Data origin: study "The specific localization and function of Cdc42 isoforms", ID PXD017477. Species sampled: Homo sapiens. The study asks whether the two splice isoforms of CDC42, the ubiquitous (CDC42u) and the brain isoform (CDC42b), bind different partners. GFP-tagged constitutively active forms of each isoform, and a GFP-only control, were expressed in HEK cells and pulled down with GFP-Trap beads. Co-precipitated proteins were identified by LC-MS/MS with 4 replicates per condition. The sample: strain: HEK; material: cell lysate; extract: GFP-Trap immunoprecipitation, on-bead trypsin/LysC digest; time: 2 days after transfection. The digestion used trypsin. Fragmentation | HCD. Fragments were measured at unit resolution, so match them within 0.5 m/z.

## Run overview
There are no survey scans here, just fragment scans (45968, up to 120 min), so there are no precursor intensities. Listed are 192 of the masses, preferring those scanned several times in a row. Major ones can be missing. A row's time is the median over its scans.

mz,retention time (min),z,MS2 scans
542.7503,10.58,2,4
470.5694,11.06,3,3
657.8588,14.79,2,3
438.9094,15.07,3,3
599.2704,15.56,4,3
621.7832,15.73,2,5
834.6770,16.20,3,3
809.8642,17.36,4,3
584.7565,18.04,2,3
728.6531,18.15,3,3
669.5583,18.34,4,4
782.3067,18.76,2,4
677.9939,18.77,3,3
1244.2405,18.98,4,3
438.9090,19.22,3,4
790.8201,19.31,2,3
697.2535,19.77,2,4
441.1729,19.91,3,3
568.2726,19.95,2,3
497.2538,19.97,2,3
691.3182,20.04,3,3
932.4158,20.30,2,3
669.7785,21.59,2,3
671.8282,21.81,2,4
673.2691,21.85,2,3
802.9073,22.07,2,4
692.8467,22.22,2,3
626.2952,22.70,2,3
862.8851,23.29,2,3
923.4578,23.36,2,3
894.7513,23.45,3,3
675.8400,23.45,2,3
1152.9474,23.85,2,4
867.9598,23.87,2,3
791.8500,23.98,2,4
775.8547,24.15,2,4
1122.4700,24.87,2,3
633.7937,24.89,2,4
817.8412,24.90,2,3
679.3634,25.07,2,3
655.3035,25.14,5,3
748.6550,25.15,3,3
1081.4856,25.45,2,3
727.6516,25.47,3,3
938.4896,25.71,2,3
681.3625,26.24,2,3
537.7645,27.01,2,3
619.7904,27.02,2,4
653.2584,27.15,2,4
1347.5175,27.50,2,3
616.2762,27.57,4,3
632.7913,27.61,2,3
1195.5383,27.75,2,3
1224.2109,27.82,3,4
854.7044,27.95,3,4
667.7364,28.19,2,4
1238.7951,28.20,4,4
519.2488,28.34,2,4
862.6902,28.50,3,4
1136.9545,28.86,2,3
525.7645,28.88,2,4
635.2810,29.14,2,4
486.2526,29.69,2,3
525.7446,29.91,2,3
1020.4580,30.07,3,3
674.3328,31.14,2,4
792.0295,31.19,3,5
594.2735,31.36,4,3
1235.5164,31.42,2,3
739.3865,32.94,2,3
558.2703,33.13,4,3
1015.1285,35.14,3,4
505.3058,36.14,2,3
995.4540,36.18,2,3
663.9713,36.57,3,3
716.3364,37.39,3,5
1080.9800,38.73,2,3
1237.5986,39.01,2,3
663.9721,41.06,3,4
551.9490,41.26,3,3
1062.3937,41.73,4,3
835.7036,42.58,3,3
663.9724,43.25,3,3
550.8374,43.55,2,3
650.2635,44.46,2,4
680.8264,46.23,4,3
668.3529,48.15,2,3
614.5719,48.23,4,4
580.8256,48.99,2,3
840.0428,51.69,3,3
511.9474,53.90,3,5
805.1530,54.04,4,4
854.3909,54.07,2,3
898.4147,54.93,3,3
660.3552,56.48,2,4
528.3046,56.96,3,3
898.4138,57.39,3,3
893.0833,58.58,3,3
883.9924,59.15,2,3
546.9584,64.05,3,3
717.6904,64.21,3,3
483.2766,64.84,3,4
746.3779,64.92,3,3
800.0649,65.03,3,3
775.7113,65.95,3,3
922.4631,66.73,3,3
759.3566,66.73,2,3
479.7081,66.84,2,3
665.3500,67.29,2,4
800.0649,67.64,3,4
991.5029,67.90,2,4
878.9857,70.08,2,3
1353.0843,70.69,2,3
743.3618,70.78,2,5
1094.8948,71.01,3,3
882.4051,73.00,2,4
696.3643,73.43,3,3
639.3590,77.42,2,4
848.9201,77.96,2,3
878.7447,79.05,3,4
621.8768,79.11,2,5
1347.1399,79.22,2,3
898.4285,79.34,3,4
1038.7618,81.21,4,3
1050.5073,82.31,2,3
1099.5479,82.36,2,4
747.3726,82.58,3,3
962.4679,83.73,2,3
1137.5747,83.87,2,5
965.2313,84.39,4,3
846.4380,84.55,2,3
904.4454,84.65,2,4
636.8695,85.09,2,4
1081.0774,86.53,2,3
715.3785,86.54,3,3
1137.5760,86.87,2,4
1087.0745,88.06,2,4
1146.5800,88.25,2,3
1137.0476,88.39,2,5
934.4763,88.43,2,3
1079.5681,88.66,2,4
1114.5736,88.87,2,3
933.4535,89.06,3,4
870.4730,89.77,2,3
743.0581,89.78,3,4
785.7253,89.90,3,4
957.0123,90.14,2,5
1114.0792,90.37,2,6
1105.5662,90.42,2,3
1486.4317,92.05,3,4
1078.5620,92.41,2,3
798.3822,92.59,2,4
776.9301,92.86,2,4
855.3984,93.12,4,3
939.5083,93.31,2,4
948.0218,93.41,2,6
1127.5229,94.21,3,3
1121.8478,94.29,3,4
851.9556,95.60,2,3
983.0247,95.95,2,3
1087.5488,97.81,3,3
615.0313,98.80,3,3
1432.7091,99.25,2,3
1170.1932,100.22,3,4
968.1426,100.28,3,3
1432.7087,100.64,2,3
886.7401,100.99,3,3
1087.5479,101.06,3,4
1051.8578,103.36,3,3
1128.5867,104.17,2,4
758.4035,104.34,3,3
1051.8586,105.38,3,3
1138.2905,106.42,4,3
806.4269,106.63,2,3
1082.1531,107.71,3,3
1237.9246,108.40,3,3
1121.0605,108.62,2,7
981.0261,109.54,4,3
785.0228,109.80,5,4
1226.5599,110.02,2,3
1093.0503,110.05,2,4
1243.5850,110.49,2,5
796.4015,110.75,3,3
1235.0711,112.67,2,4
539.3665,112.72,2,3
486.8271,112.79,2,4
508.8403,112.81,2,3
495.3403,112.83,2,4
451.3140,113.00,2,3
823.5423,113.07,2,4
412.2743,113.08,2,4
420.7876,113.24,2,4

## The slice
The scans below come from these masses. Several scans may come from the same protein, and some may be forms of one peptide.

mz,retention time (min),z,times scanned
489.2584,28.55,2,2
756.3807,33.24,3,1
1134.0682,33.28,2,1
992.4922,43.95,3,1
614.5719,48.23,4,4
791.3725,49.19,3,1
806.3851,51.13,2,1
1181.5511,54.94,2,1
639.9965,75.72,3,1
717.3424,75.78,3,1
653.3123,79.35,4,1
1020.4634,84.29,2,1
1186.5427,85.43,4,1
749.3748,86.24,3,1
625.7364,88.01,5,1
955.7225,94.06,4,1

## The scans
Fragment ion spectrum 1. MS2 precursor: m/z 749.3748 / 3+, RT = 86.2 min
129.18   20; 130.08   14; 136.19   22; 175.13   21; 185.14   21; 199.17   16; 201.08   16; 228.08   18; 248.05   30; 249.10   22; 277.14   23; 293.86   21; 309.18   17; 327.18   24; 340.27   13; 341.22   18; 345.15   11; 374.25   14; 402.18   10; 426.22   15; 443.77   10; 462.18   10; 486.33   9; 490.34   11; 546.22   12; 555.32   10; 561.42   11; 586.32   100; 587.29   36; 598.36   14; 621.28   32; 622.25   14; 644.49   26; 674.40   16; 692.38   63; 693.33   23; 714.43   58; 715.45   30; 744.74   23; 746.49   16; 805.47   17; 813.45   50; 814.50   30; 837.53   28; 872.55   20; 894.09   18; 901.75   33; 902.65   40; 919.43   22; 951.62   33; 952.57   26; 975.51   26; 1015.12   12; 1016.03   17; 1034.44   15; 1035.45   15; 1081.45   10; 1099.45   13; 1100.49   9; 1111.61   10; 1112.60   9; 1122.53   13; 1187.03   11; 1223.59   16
Putative peptide: ESQVELREQIDNLATELCR (0.90)
Protein: SNARE-associated protein Snapin (SNAPIN, O95295)
Annotated peaks:
y1+	175.13
y5+	621.28
y6+	692.38
y7+	805.47
y8+	919.43
y9+	1034.44
y14++	837.53
y15++	901.75
y16++	951.62
b3+	345.15
b8++	486.33
b9+	1099.45
b14++	813.45
y3-NH3+	374.25
y6-H2O+	674.40
b3-H2O+	327.18
b4-H2O+	426.22
b5-H2O+	555.32
y5+ iso1	622.25
y6+ iso1	693.33
b9+ iso1	1100.49

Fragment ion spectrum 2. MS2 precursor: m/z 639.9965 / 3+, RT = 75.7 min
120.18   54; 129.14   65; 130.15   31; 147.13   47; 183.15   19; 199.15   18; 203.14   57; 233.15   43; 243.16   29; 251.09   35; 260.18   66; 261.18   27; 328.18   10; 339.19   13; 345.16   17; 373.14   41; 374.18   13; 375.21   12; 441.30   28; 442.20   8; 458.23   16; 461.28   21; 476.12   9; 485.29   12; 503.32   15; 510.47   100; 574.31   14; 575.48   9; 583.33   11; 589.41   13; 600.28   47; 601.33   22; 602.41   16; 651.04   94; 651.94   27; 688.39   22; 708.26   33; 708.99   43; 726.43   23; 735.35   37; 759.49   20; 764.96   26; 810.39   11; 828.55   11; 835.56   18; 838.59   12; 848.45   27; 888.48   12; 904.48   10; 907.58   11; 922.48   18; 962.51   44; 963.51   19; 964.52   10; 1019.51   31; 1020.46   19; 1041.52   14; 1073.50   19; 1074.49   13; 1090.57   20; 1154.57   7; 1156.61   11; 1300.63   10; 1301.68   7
Putative peptide: QNFIDPLQNLCEKDLK (0.90)
Protein: Endophilin-A2 (SH3GL1, Q99961)
Annotated peaks:
y1+	147.13
y2+	260.18
y3+	375.21
y4+	503.32
y6+	735.35
y7+	848.45
y8+	962.51
y9+	1090.57
y11+	1300.63
y11++	651.04
y13++	764.96
y13+++	510.47
y14++	838.59
b2+	243.16
b7+	828.55
y1-H2O+	129.14
y9-NH3+	1073.50
b3-NH3+	373.14
b5-H2O+	600.28
b7-H2O+	810.39
b10-H2O++	583.33
b4-H2O+ or y4-H2O+	485.29
b12++ or y12++	708.26
immonium F	120.18
b3-NH3+ iso1	374.18
b5-H2O+ iso1	601.33
y8+ iso1	963.51
y9-NH3+ iso1	1074.49
y11+ iso1	1301.68

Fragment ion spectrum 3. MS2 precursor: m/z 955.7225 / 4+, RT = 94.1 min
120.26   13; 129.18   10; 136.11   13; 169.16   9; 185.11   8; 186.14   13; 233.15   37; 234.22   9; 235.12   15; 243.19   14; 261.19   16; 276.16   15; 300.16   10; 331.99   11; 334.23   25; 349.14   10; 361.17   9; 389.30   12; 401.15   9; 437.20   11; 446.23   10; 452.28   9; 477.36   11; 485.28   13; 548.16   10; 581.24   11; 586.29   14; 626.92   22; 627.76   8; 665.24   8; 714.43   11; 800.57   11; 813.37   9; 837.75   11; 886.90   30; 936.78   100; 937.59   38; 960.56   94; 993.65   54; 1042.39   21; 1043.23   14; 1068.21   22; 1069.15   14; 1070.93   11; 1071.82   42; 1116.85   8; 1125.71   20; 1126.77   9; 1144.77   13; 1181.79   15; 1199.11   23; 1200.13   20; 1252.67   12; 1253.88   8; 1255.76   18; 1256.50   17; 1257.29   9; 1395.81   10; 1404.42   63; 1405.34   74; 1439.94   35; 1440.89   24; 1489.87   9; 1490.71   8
Putative peptide: IFQGYSFVAPSILFDHNNAVMTDGLEAPGAGDRPGR (0.90)
Protein: Ribosomal protein S6 kinase alpha-4 (RPS6KA4, O75676)
Annotated peaks:
y4+	485.28
y10++	477.36
y13+	1252.67
y13++	626.92
y16++	800.57
y21++	1068.21
y23++	1199.11
y24++	1255.76
y24+++	837.75
y27++	1404.42
y27+++	936.78
y28++	1439.94
y28+++	960.56
y29+++	993.65
y30+++	1042.39
y33+++	1144.77
b2+	261.19
b3+	389.30
b4+	446.23
a2+	233.15
a3+	361.17
b2-H2O+ or y4++	243.19
y22++ or y32+++	1125.71
immonium F	120.26
immonium Y	136.11

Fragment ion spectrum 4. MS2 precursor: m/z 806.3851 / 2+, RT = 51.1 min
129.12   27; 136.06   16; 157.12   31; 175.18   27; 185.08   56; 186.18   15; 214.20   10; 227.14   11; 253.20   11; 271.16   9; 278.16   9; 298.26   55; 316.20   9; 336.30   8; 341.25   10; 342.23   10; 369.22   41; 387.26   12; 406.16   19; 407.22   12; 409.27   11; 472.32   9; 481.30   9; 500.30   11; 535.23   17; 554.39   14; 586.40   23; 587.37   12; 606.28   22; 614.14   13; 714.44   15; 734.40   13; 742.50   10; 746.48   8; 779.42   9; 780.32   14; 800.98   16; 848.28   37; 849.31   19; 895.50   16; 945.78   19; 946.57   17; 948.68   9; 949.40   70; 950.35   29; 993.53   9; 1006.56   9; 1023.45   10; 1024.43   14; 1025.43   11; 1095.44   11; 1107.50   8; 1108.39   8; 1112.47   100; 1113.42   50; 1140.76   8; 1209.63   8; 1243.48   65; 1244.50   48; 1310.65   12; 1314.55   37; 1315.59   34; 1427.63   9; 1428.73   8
Putative peptide: ALLAMYTNQAEQCR (0.90)
Protein: Signal recognition particle subunit SRP72 (SRP72, O76094)
Annotated peaks:
y1+	175.18
y2+	278.16
y3+	406.16
y4+	535.23
y5+	606.28
y6+	734.40
y7+	848.28
y8+	949.40
y9+	1112.47
y10+	1243.48
y11+	1314.55
y12+	1427.63
y12++	714.44
b2+	185.08
b3+	298.26
b4+	369.22
b5+	500.30
b9+	1006.56
y9-NH3+	1095.44
b7-H2O+	746.48
a2+	157.12
a4+	341.25
a5+	472.32
immonium Y	136.06
y7+ iso1	849.31
y8+ iso1	950.35
y9+ iso1	1113.42
y10+ iso1	1244.50
y11+ iso1	1315.59
y12+ iso1	1428.73

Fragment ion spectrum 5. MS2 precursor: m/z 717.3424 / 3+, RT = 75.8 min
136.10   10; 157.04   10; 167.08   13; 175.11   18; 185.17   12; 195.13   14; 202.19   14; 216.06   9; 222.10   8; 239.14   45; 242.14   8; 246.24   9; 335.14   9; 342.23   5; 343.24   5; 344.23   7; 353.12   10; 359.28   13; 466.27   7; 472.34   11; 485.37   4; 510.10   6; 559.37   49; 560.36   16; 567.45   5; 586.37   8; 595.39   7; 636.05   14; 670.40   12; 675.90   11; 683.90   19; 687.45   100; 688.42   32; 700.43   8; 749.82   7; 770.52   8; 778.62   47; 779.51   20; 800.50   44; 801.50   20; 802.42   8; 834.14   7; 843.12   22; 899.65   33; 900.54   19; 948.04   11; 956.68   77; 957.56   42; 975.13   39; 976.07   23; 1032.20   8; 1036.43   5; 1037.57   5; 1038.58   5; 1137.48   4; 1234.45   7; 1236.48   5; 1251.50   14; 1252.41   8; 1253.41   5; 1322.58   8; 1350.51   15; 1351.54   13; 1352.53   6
Putative peptide: SNCM[+15.9949]D[-18.0106]CLDRTNVIQSLLAR (0.40)
Protein: Phosphatidylinositol-3-phosphatase SAC1 (SACM1L, Q9NTJ5), if the peptide is right
Annotated peaks:
y1+	175.11
y2+	246.24
y3+	359.28
y4+	472.34
y5+	559.37
y6+	687.45
y6++	344.23
y7+	800.50
y8+	899.65
y11++	636.05
y17++	975.13
y18++	1032.20
b2+	202.19
b9+	1036.43
b10+	1137.48
b11+	1251.50
b12+	1350.51
b12++	675.90
y1-H2O+	157.04
y3-NH3+	342.23
y6-NH3+	670.40
b2-NH3+	185.17
b11-NH3+	1234.45
y5+ iso1	560.36
y6+ iso1	688.42
y8+ iso1	900.54
b11+ iso1	1252.41
b12+ iso1	1351.54

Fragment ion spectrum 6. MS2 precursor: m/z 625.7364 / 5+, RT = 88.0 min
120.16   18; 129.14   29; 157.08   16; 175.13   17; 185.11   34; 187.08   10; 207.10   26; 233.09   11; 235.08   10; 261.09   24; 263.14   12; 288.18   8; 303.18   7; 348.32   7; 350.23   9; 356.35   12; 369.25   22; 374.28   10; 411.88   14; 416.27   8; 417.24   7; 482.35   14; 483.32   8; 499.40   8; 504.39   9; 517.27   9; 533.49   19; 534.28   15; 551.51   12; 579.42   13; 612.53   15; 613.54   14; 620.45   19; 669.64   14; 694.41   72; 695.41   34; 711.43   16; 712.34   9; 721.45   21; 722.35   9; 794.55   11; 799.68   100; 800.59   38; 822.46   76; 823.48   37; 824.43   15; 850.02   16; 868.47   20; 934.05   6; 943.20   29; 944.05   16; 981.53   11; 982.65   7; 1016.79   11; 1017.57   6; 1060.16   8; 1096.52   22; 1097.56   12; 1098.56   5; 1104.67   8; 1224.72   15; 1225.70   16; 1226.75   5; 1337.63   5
Putative peptide: VIRPLDQPSSFDATPYIKDLFTCTIKR (0.90)
Protein: Cullin-associated NEDD8-dissociated protein 1 (CAND1, Q86VP6)
Annotated peaks:
y1+	175.13
y2+	303.18
y3+	416.27
y4+	517.27
y5+	620.45
y6+	721.45
y7+	868.47
y8+	981.53
y9+	1096.52
y10+	1224.72
y13++	799.68
y13+++	533.49
y14++	850.02
y16++	943.20
y17++	1016.79
y18++	1060.16
b3+	369.25
b5+	579.42
b6+	694.41
b7+	822.46
b7++	411.88
y1-H2O+	157.08
y4-H2O+	499.40
y16-H2O++	934.05
a2+	185.11
immonium F	120.16
b6+ iso1	695.41
y6+ iso1	722.35
b7+ iso1	823.48
y8+ iso1	982.65
y9+ iso1	1097.56

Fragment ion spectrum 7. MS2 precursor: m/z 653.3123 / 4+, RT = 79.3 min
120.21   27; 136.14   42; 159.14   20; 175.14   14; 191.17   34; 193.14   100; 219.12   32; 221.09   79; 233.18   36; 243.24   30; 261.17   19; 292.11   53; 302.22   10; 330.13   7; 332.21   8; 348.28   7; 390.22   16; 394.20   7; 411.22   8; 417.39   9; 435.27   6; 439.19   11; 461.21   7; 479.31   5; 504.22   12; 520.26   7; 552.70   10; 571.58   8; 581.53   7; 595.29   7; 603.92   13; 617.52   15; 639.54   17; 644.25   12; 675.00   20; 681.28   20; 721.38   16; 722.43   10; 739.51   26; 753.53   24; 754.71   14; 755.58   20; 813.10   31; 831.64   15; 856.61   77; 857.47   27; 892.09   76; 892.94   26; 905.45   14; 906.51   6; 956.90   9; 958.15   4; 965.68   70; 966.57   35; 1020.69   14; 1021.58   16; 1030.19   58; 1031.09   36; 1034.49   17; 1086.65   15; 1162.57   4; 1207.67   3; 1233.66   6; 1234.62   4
Putative peptide: GYAFIEFASFEDAKEALNSCNKR (0.90)
Protein: Nucleolin (NCL, P19338)
Annotated peaks:
y1+	175.14
y3+	417.39
y4+	520.26
y6+	721.38
y8+	905.45
y9+	1034.49
y10+	1162.57
y11+	1233.66
y11++	617.52
y12++	675.00
y13++	739.51
y14++	813.10
y15++	856.61
y15+++	571.58
y16++	892.09
y16+++	595.29
y17++	965.68
y17+++	644.25
y18++	1030.19
y19++	1086.65
b2+	221.09
b3+	292.11
b4+	439.19
b6+	681.28
a2+	193.14
a4+	411.22
immonium F	120.21
immonium Y	136.14
y8+ iso1	906.51
y11+ iso1	1234.62

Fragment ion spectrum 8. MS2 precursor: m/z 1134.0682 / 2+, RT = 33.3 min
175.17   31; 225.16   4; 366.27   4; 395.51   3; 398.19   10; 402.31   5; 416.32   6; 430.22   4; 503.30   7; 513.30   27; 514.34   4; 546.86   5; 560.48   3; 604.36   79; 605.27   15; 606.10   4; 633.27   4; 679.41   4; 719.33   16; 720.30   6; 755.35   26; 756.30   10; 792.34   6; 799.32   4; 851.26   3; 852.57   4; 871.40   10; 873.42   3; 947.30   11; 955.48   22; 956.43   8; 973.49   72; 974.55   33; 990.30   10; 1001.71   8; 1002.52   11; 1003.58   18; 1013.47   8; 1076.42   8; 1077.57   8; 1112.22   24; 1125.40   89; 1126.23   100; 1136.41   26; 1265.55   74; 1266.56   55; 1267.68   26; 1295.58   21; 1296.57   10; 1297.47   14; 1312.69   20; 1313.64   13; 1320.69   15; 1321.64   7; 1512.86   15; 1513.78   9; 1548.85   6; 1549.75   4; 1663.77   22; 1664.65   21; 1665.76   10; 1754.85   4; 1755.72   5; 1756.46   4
Putative peptide: LQRDLEAEHVEVEDTTLNR (0.99)
Protein: BolA-like protein 2 (BOLA2, Q9H3K6)
Annotated peaks:
y1+	175.17
y3+	402.31
y4+	503.30
y5+	604.36
y6+	719.33
y8+	947.30
y9+	1076.42
y11+	1312.69
y13+	1512.86
y15+	1754.85
y17++	1013.47
y18++	1077.57
b3+	398.19
b4+	513.30
b6+	755.35
b8+	955.48
b9++	546.86
b11+	1320.69
b13+	1548.85
b14+	1663.77
b17++	990.30
y11-NH3+	1295.58
b2-NH3+	225.16
p-H2O++	1125.40
b4+ iso1	514.34
y5+ iso1	605.27
y6+ iso1	720.30
b6+ iso1	756.30
b8+ iso1	956.43
y11-NH3+ iso1	1296.57
y11+ iso1	1313.64
b11+ iso1	1321.64
y13+ iso1	1513.78
b13+ iso1	1549.75
b14+ iso1	1664.65
y15+ iso1	1755.72

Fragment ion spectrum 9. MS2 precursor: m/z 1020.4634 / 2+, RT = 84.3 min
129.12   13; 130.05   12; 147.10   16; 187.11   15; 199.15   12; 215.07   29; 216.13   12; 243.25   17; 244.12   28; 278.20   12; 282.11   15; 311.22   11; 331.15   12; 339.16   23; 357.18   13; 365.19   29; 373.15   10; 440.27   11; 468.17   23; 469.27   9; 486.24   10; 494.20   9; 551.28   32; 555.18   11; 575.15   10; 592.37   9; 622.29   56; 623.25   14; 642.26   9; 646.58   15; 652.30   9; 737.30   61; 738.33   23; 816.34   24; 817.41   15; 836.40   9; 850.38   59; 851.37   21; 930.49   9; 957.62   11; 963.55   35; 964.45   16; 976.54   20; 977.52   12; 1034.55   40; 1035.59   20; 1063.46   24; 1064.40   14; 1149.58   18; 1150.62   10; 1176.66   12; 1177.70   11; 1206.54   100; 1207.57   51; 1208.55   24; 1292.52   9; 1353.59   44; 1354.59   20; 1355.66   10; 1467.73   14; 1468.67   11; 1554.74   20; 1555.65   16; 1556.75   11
Putative peptide: ELGGESNFGDALLDAGESMK (0.99)
Protein: Endophilin-A2 (SH3GL1, Q99961)
Annotated peaks:
y1+	147.10
y2+	278.20
y3+	365.19
y4+	494.20
y5+	551.28
y6+	622.29
y7+	737.30
y8+	850.38
y9+	963.55
y10+	1034.55
y11+	1149.58
y12+	1206.54
y13+	1353.59
y14+	1467.73
y15+	1554.74
b2+	243.25
b4+	357.18
b5+	486.24
y1-H2O+	129.12
b3-H2O+	282.11
b4-H2O+	339.16
b5-H2O+	468.17
b6-H2O+	555.18
b8-H2O+	816.34
a2+	215.07
b5-H2O+ iso1	469.27
y6+ iso1	623.25
y7+ iso1	738.33
y8+ iso1	851.37
y9+ iso1	964.45
y10+ iso1	1035.59
y11+ iso1	1150.62
y12+ iso1	1207.57
y13+ iso1	1354.59
y14+ iso1	1468.67
y15+ iso1	1555.65

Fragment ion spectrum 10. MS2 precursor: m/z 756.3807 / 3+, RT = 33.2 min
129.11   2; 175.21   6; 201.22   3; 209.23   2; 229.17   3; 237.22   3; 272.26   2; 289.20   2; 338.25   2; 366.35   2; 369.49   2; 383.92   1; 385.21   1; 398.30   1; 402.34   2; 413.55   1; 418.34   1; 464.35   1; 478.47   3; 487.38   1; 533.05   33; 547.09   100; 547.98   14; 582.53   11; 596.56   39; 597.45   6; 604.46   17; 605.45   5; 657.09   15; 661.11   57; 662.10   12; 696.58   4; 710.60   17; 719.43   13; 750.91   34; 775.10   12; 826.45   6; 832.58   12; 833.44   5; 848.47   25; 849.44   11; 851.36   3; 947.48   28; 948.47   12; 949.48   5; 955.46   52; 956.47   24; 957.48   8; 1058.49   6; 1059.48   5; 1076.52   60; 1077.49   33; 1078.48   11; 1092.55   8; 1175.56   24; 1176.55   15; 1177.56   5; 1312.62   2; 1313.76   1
Same neutral mass as scan 8, at another charge and at about the same time. The peaks in common include scan 8's b9++, y1+, y3+, y5+, y6+, y8+, y9+ and y11+.
Putative peptide: LQRDLEAEHVEVEDTTLNR (0.99)
Protein: BolA-like protein 2 (BOLA2, Q9H3K6)
Annotated peaks:
y1+	175.21
y2+	289.20
y3+	402.34
y5+	604.46
y6+	719.43
y7+	848.47
y8+	947.48
y9+	1076.52
y10+	1175.56
y11+	1312.62
y11++	657.09
b3+	398.30
b7+	826.45
b8+	955.46
b8++	478.47
b9+	1092.55
b9++	547.09
b10++	596.56
b11++	661.11
b12++	710.60
b13++	775.10
b14++	832.58
y2-NH3+	272.26
y9-H2O+	1058.49
y5+ iso1	605.45
y7+ iso1	849.44
y8+ iso1	948.47
b8+ iso1	956.47
y10+ iso1	1176.55
y11+ iso1	1313.76

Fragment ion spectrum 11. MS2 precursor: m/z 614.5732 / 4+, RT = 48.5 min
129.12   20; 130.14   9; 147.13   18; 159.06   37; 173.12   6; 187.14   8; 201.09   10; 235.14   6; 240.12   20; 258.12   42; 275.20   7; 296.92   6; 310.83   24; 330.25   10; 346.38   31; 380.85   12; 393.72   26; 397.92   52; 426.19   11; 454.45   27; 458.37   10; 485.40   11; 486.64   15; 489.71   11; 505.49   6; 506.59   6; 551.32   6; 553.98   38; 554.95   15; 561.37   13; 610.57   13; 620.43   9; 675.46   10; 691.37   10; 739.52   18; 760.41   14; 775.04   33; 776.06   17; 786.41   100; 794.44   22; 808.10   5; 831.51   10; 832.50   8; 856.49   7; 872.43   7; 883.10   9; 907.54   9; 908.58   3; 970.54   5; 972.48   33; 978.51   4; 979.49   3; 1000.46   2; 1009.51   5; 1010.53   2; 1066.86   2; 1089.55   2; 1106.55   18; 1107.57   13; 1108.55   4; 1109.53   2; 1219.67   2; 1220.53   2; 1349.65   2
Putative peptide: HRLVNACLAEELPHIHAFEQK (0.90)
Protein: BolA-like protein 2 (BOLA2, Q9H3K6)
Annotated peaks:
y1+	147.13
y2+	275.20
y4+	551.32
y7+	872.43
y8+	1009.51
y8++	505.49
y9+	1106.55
y10+	1219.67
y12++	739.52
y13++	775.04
y14++	831.51
y15++	883.10
b5+	620.43
b5++	310.83
b6+	691.37
b6++	346.38
b7+	794.44
b7++	397.92
b8+	907.54
b8++	454.45
b9+	978.51
b9++	489.71
b12+	1349.65
y1-H2O+	129.12
y2-NH3+	258.12
y9++ or b10++	553.98
b8+ iso1	908.58
b9+ iso1	979.49
y8+ iso1	1010.53

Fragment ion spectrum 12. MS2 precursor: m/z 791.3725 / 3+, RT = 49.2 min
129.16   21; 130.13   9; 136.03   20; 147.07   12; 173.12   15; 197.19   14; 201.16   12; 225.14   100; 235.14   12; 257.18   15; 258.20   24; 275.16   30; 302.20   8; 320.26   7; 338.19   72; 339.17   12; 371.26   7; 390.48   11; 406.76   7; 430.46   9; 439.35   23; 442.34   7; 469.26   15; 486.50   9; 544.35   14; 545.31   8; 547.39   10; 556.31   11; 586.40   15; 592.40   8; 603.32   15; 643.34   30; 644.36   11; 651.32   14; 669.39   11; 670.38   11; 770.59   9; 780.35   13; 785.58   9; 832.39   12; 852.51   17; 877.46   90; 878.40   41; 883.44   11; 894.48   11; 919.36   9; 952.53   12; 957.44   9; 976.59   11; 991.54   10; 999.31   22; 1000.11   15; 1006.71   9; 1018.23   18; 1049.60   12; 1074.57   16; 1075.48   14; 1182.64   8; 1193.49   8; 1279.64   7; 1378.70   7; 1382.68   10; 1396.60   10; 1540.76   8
Putative peptide: SHLMSLYSACSSEVPHGPVDQK (0.90)
Protein: BAG family molecular chaperone regulator 2 (BAG2, O95816)
Annotated peaks:
y1+	147.07
y2+	275.16
y5+	586.40
y6+	643.34
y7+	780.35
y8+	877.46
y8++	439.35
y9+	976.59
y12+	1279.64
y13+	1382.68
y15+	1540.76
y16++	852.51
y18++	952.53
y19++	1018.23
y20++	1074.57
b2+	225.14
b3+	338.19
b4+	469.26
b4++	235.14
b5+	556.31
b6+	669.39
b7+	832.39
b8+	919.36
b10++	547.39
b13+	1396.60
b20++	1049.60
y2-H2O+	257.18
y2-NH3+	258.20
b3-H2O+	320.26
b6-H2O+	651.32
b13-H2O+	1378.70
a2+	197.19
p-H2O+++	785.58
immonium Y	136.03
y6+ iso1	644.36
y8+ iso1	878.40

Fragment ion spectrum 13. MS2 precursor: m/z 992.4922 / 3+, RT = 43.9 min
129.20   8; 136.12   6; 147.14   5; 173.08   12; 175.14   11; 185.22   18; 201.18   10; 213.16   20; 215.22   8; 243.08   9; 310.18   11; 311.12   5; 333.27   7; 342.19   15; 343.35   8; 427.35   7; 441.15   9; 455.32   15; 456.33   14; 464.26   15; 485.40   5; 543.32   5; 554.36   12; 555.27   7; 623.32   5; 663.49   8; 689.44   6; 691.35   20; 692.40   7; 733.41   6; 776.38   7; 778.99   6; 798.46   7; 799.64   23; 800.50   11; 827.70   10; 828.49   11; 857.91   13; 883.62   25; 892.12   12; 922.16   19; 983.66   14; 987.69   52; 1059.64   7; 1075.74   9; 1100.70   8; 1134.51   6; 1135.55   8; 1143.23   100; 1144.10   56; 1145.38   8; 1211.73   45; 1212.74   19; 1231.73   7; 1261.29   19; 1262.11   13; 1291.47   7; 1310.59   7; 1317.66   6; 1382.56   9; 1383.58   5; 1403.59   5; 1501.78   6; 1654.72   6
Putative peptide: LVEIVHPSQEEDRHSNASQSLCEIVR (0.90)
Protein: Serine/threonine-protein phosphatase 6 regulatory subunit 3 (PPP6R3, Q5H9R7)
Annotated peaks:
y1+	175.14
y5++	310.18
y15++	857.91
y20++	1143.23
y21++	1211.73
y22++	1261.29
y23++	1317.66
y24++	1382.56
b2+	213.16
b3+	342.19
b4+	455.32
b5+	554.36
b6+	691.35
a2+	185.22
a4+	427.35
a6+	663.49
y24+++ or y16++	922.16
b6+ iso1	692.40

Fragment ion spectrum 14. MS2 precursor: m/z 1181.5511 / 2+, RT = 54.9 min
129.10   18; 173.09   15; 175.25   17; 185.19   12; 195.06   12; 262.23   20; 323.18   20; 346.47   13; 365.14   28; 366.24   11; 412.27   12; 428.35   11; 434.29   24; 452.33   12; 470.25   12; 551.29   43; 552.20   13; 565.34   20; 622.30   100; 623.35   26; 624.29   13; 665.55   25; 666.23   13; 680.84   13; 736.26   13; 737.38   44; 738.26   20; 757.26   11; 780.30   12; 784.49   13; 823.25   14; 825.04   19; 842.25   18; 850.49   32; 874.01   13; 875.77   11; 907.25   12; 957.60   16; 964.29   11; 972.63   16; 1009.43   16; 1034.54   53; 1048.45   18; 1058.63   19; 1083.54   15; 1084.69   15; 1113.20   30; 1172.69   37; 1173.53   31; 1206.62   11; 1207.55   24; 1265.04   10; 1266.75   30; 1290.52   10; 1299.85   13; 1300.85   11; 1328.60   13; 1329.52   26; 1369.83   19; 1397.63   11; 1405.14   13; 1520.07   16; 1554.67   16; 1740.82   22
Against scan 9, this peptide measures about 322.18 Da heavier. Shared peaks include scan 9's y3+, y5+, y7+, y8+, y10+, y12+ and y15+. Shifted by that mass: that scan's b2+ to 565.34 (b5+ here).
Putative peptide: HGKELGGESNFGDALLDAGESMK (0.99)
Protein: Endophilin-A2 (SH3GL1, Q99961)
Annotated peaks:
y3+	365.14
y5+	551.29
y7+	737.38
y8+	850.49
y10+	1034.54
y12+	1206.62
y15+	1554.67
y21++	1084.69
y22++	1113.20
b2+	195.06
b3+	323.18
b4+	452.33
b5+	565.34
b10+	1009.43
b13+	1328.60
y1-H2O+	129.10
b4-H2O+	434.29
y6+ or b6+	622.30
y17+ or b17+	1740.82
p-H2O++	1172.69
y5+ iso1	552.20
y7+ iso1	738.26

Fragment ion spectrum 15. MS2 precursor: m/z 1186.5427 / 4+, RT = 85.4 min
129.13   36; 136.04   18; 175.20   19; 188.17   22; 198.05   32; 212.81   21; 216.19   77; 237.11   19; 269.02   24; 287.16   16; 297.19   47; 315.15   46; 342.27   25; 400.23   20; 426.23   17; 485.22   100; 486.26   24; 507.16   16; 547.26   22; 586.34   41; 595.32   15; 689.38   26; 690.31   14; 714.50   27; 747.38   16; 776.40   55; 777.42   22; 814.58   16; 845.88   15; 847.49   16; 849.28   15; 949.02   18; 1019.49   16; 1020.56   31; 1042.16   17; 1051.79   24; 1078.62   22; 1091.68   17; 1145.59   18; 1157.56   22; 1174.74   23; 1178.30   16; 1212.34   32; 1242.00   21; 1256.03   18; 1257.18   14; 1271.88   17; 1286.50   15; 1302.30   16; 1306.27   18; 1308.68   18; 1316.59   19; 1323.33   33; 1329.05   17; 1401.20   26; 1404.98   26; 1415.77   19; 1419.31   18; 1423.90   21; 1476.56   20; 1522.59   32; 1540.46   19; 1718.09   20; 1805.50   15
Putative peptide: none found

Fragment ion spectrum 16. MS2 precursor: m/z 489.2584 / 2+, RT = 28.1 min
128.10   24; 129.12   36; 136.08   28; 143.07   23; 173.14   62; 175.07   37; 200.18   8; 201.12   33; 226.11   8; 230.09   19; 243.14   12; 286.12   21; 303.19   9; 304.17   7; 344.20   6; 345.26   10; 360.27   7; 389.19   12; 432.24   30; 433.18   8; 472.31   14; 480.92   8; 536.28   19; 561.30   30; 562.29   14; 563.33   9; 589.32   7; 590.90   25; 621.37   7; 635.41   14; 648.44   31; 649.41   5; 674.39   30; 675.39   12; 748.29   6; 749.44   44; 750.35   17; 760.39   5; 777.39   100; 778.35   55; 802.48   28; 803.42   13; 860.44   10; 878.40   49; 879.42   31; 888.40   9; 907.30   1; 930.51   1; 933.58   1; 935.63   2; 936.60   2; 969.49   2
Putative peptide: VTCLESGLR (0.90)
Protein: Mitochondrial-processing peptidase subunit beta (PMPCB, O75439)
Annotated peaks:
y1+	175.07
y3+	345.26
y4+	432.24
y5+	561.30
y6+	674.39
y7+	777.39
y8+	878.40
b2+	201.12
b3+	304.17
b8+	803.42
y7-NH3+	760.39
y8-H2O+	860.44
b3-H2O+	286.12
a2+	173.14
y7++ or a4+	389.19
y4+ iso1	433.18
y5+ iso1	562.29
y6+ iso1	675.39
y7+ iso1	778.35
y8+ iso1	879.42

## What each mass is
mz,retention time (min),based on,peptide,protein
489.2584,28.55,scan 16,VTCLESGLR,PMPCB
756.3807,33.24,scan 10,LQRDLEAEHVEVEDTTLNR,BOLA2
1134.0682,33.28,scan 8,LQRDLEAEHVEVEDTTLNR,BOLA2
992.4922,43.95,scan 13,LVEIVHPSQEEDRHSNASQSLCEIVR,PPP6R3
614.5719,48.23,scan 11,HRLVNACLAEELPHIHAFEQK,BOLA2
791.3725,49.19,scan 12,SHLMSLYSACSSEVPHGPVDQK,BAG2
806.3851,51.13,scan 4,ALLAMYTNQAEQCR,SRP72
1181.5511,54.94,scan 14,HGKELGGESNFGDALLDAGESMK,SH3GL1
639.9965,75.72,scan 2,QNFIDPLQNLCEKDLK,SH3GL1
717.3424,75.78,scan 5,SNCM[+15.9949]D[-18.0106]CLDRTNVIQSLLAR (only a guess),"SACM1L, if the peptide is right"
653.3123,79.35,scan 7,GYAFIEFASFEDAKEALNSCNKR,NCL
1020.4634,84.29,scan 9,ELGGESNFGDALLDAGESMK,SH3GL1
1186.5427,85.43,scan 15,unlabelled,-
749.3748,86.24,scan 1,ESQVELREQIDNLATELCR,SNAPIN
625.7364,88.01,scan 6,VIRPLDQPSSFDATPYIKDLFTCTIKR,CAND1
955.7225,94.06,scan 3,IFQGYSFVAPSILFDHNNAVMTDGLEAPGAGDRPGR,RPS6KA4

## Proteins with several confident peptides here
- Scans 2, 9 and 14: 3 peptides of Endophilin-A2 (SH3GL1, Q99961). These scans cover residues 100-122 and 137-152 of its 368 residues.
- Scans 8, 10 and 11: 2 peptides of BolA-like protein 2 (BOLA2, Q9H3K6). These scans cover residues 12-30 and 53-73 of its 86 residues.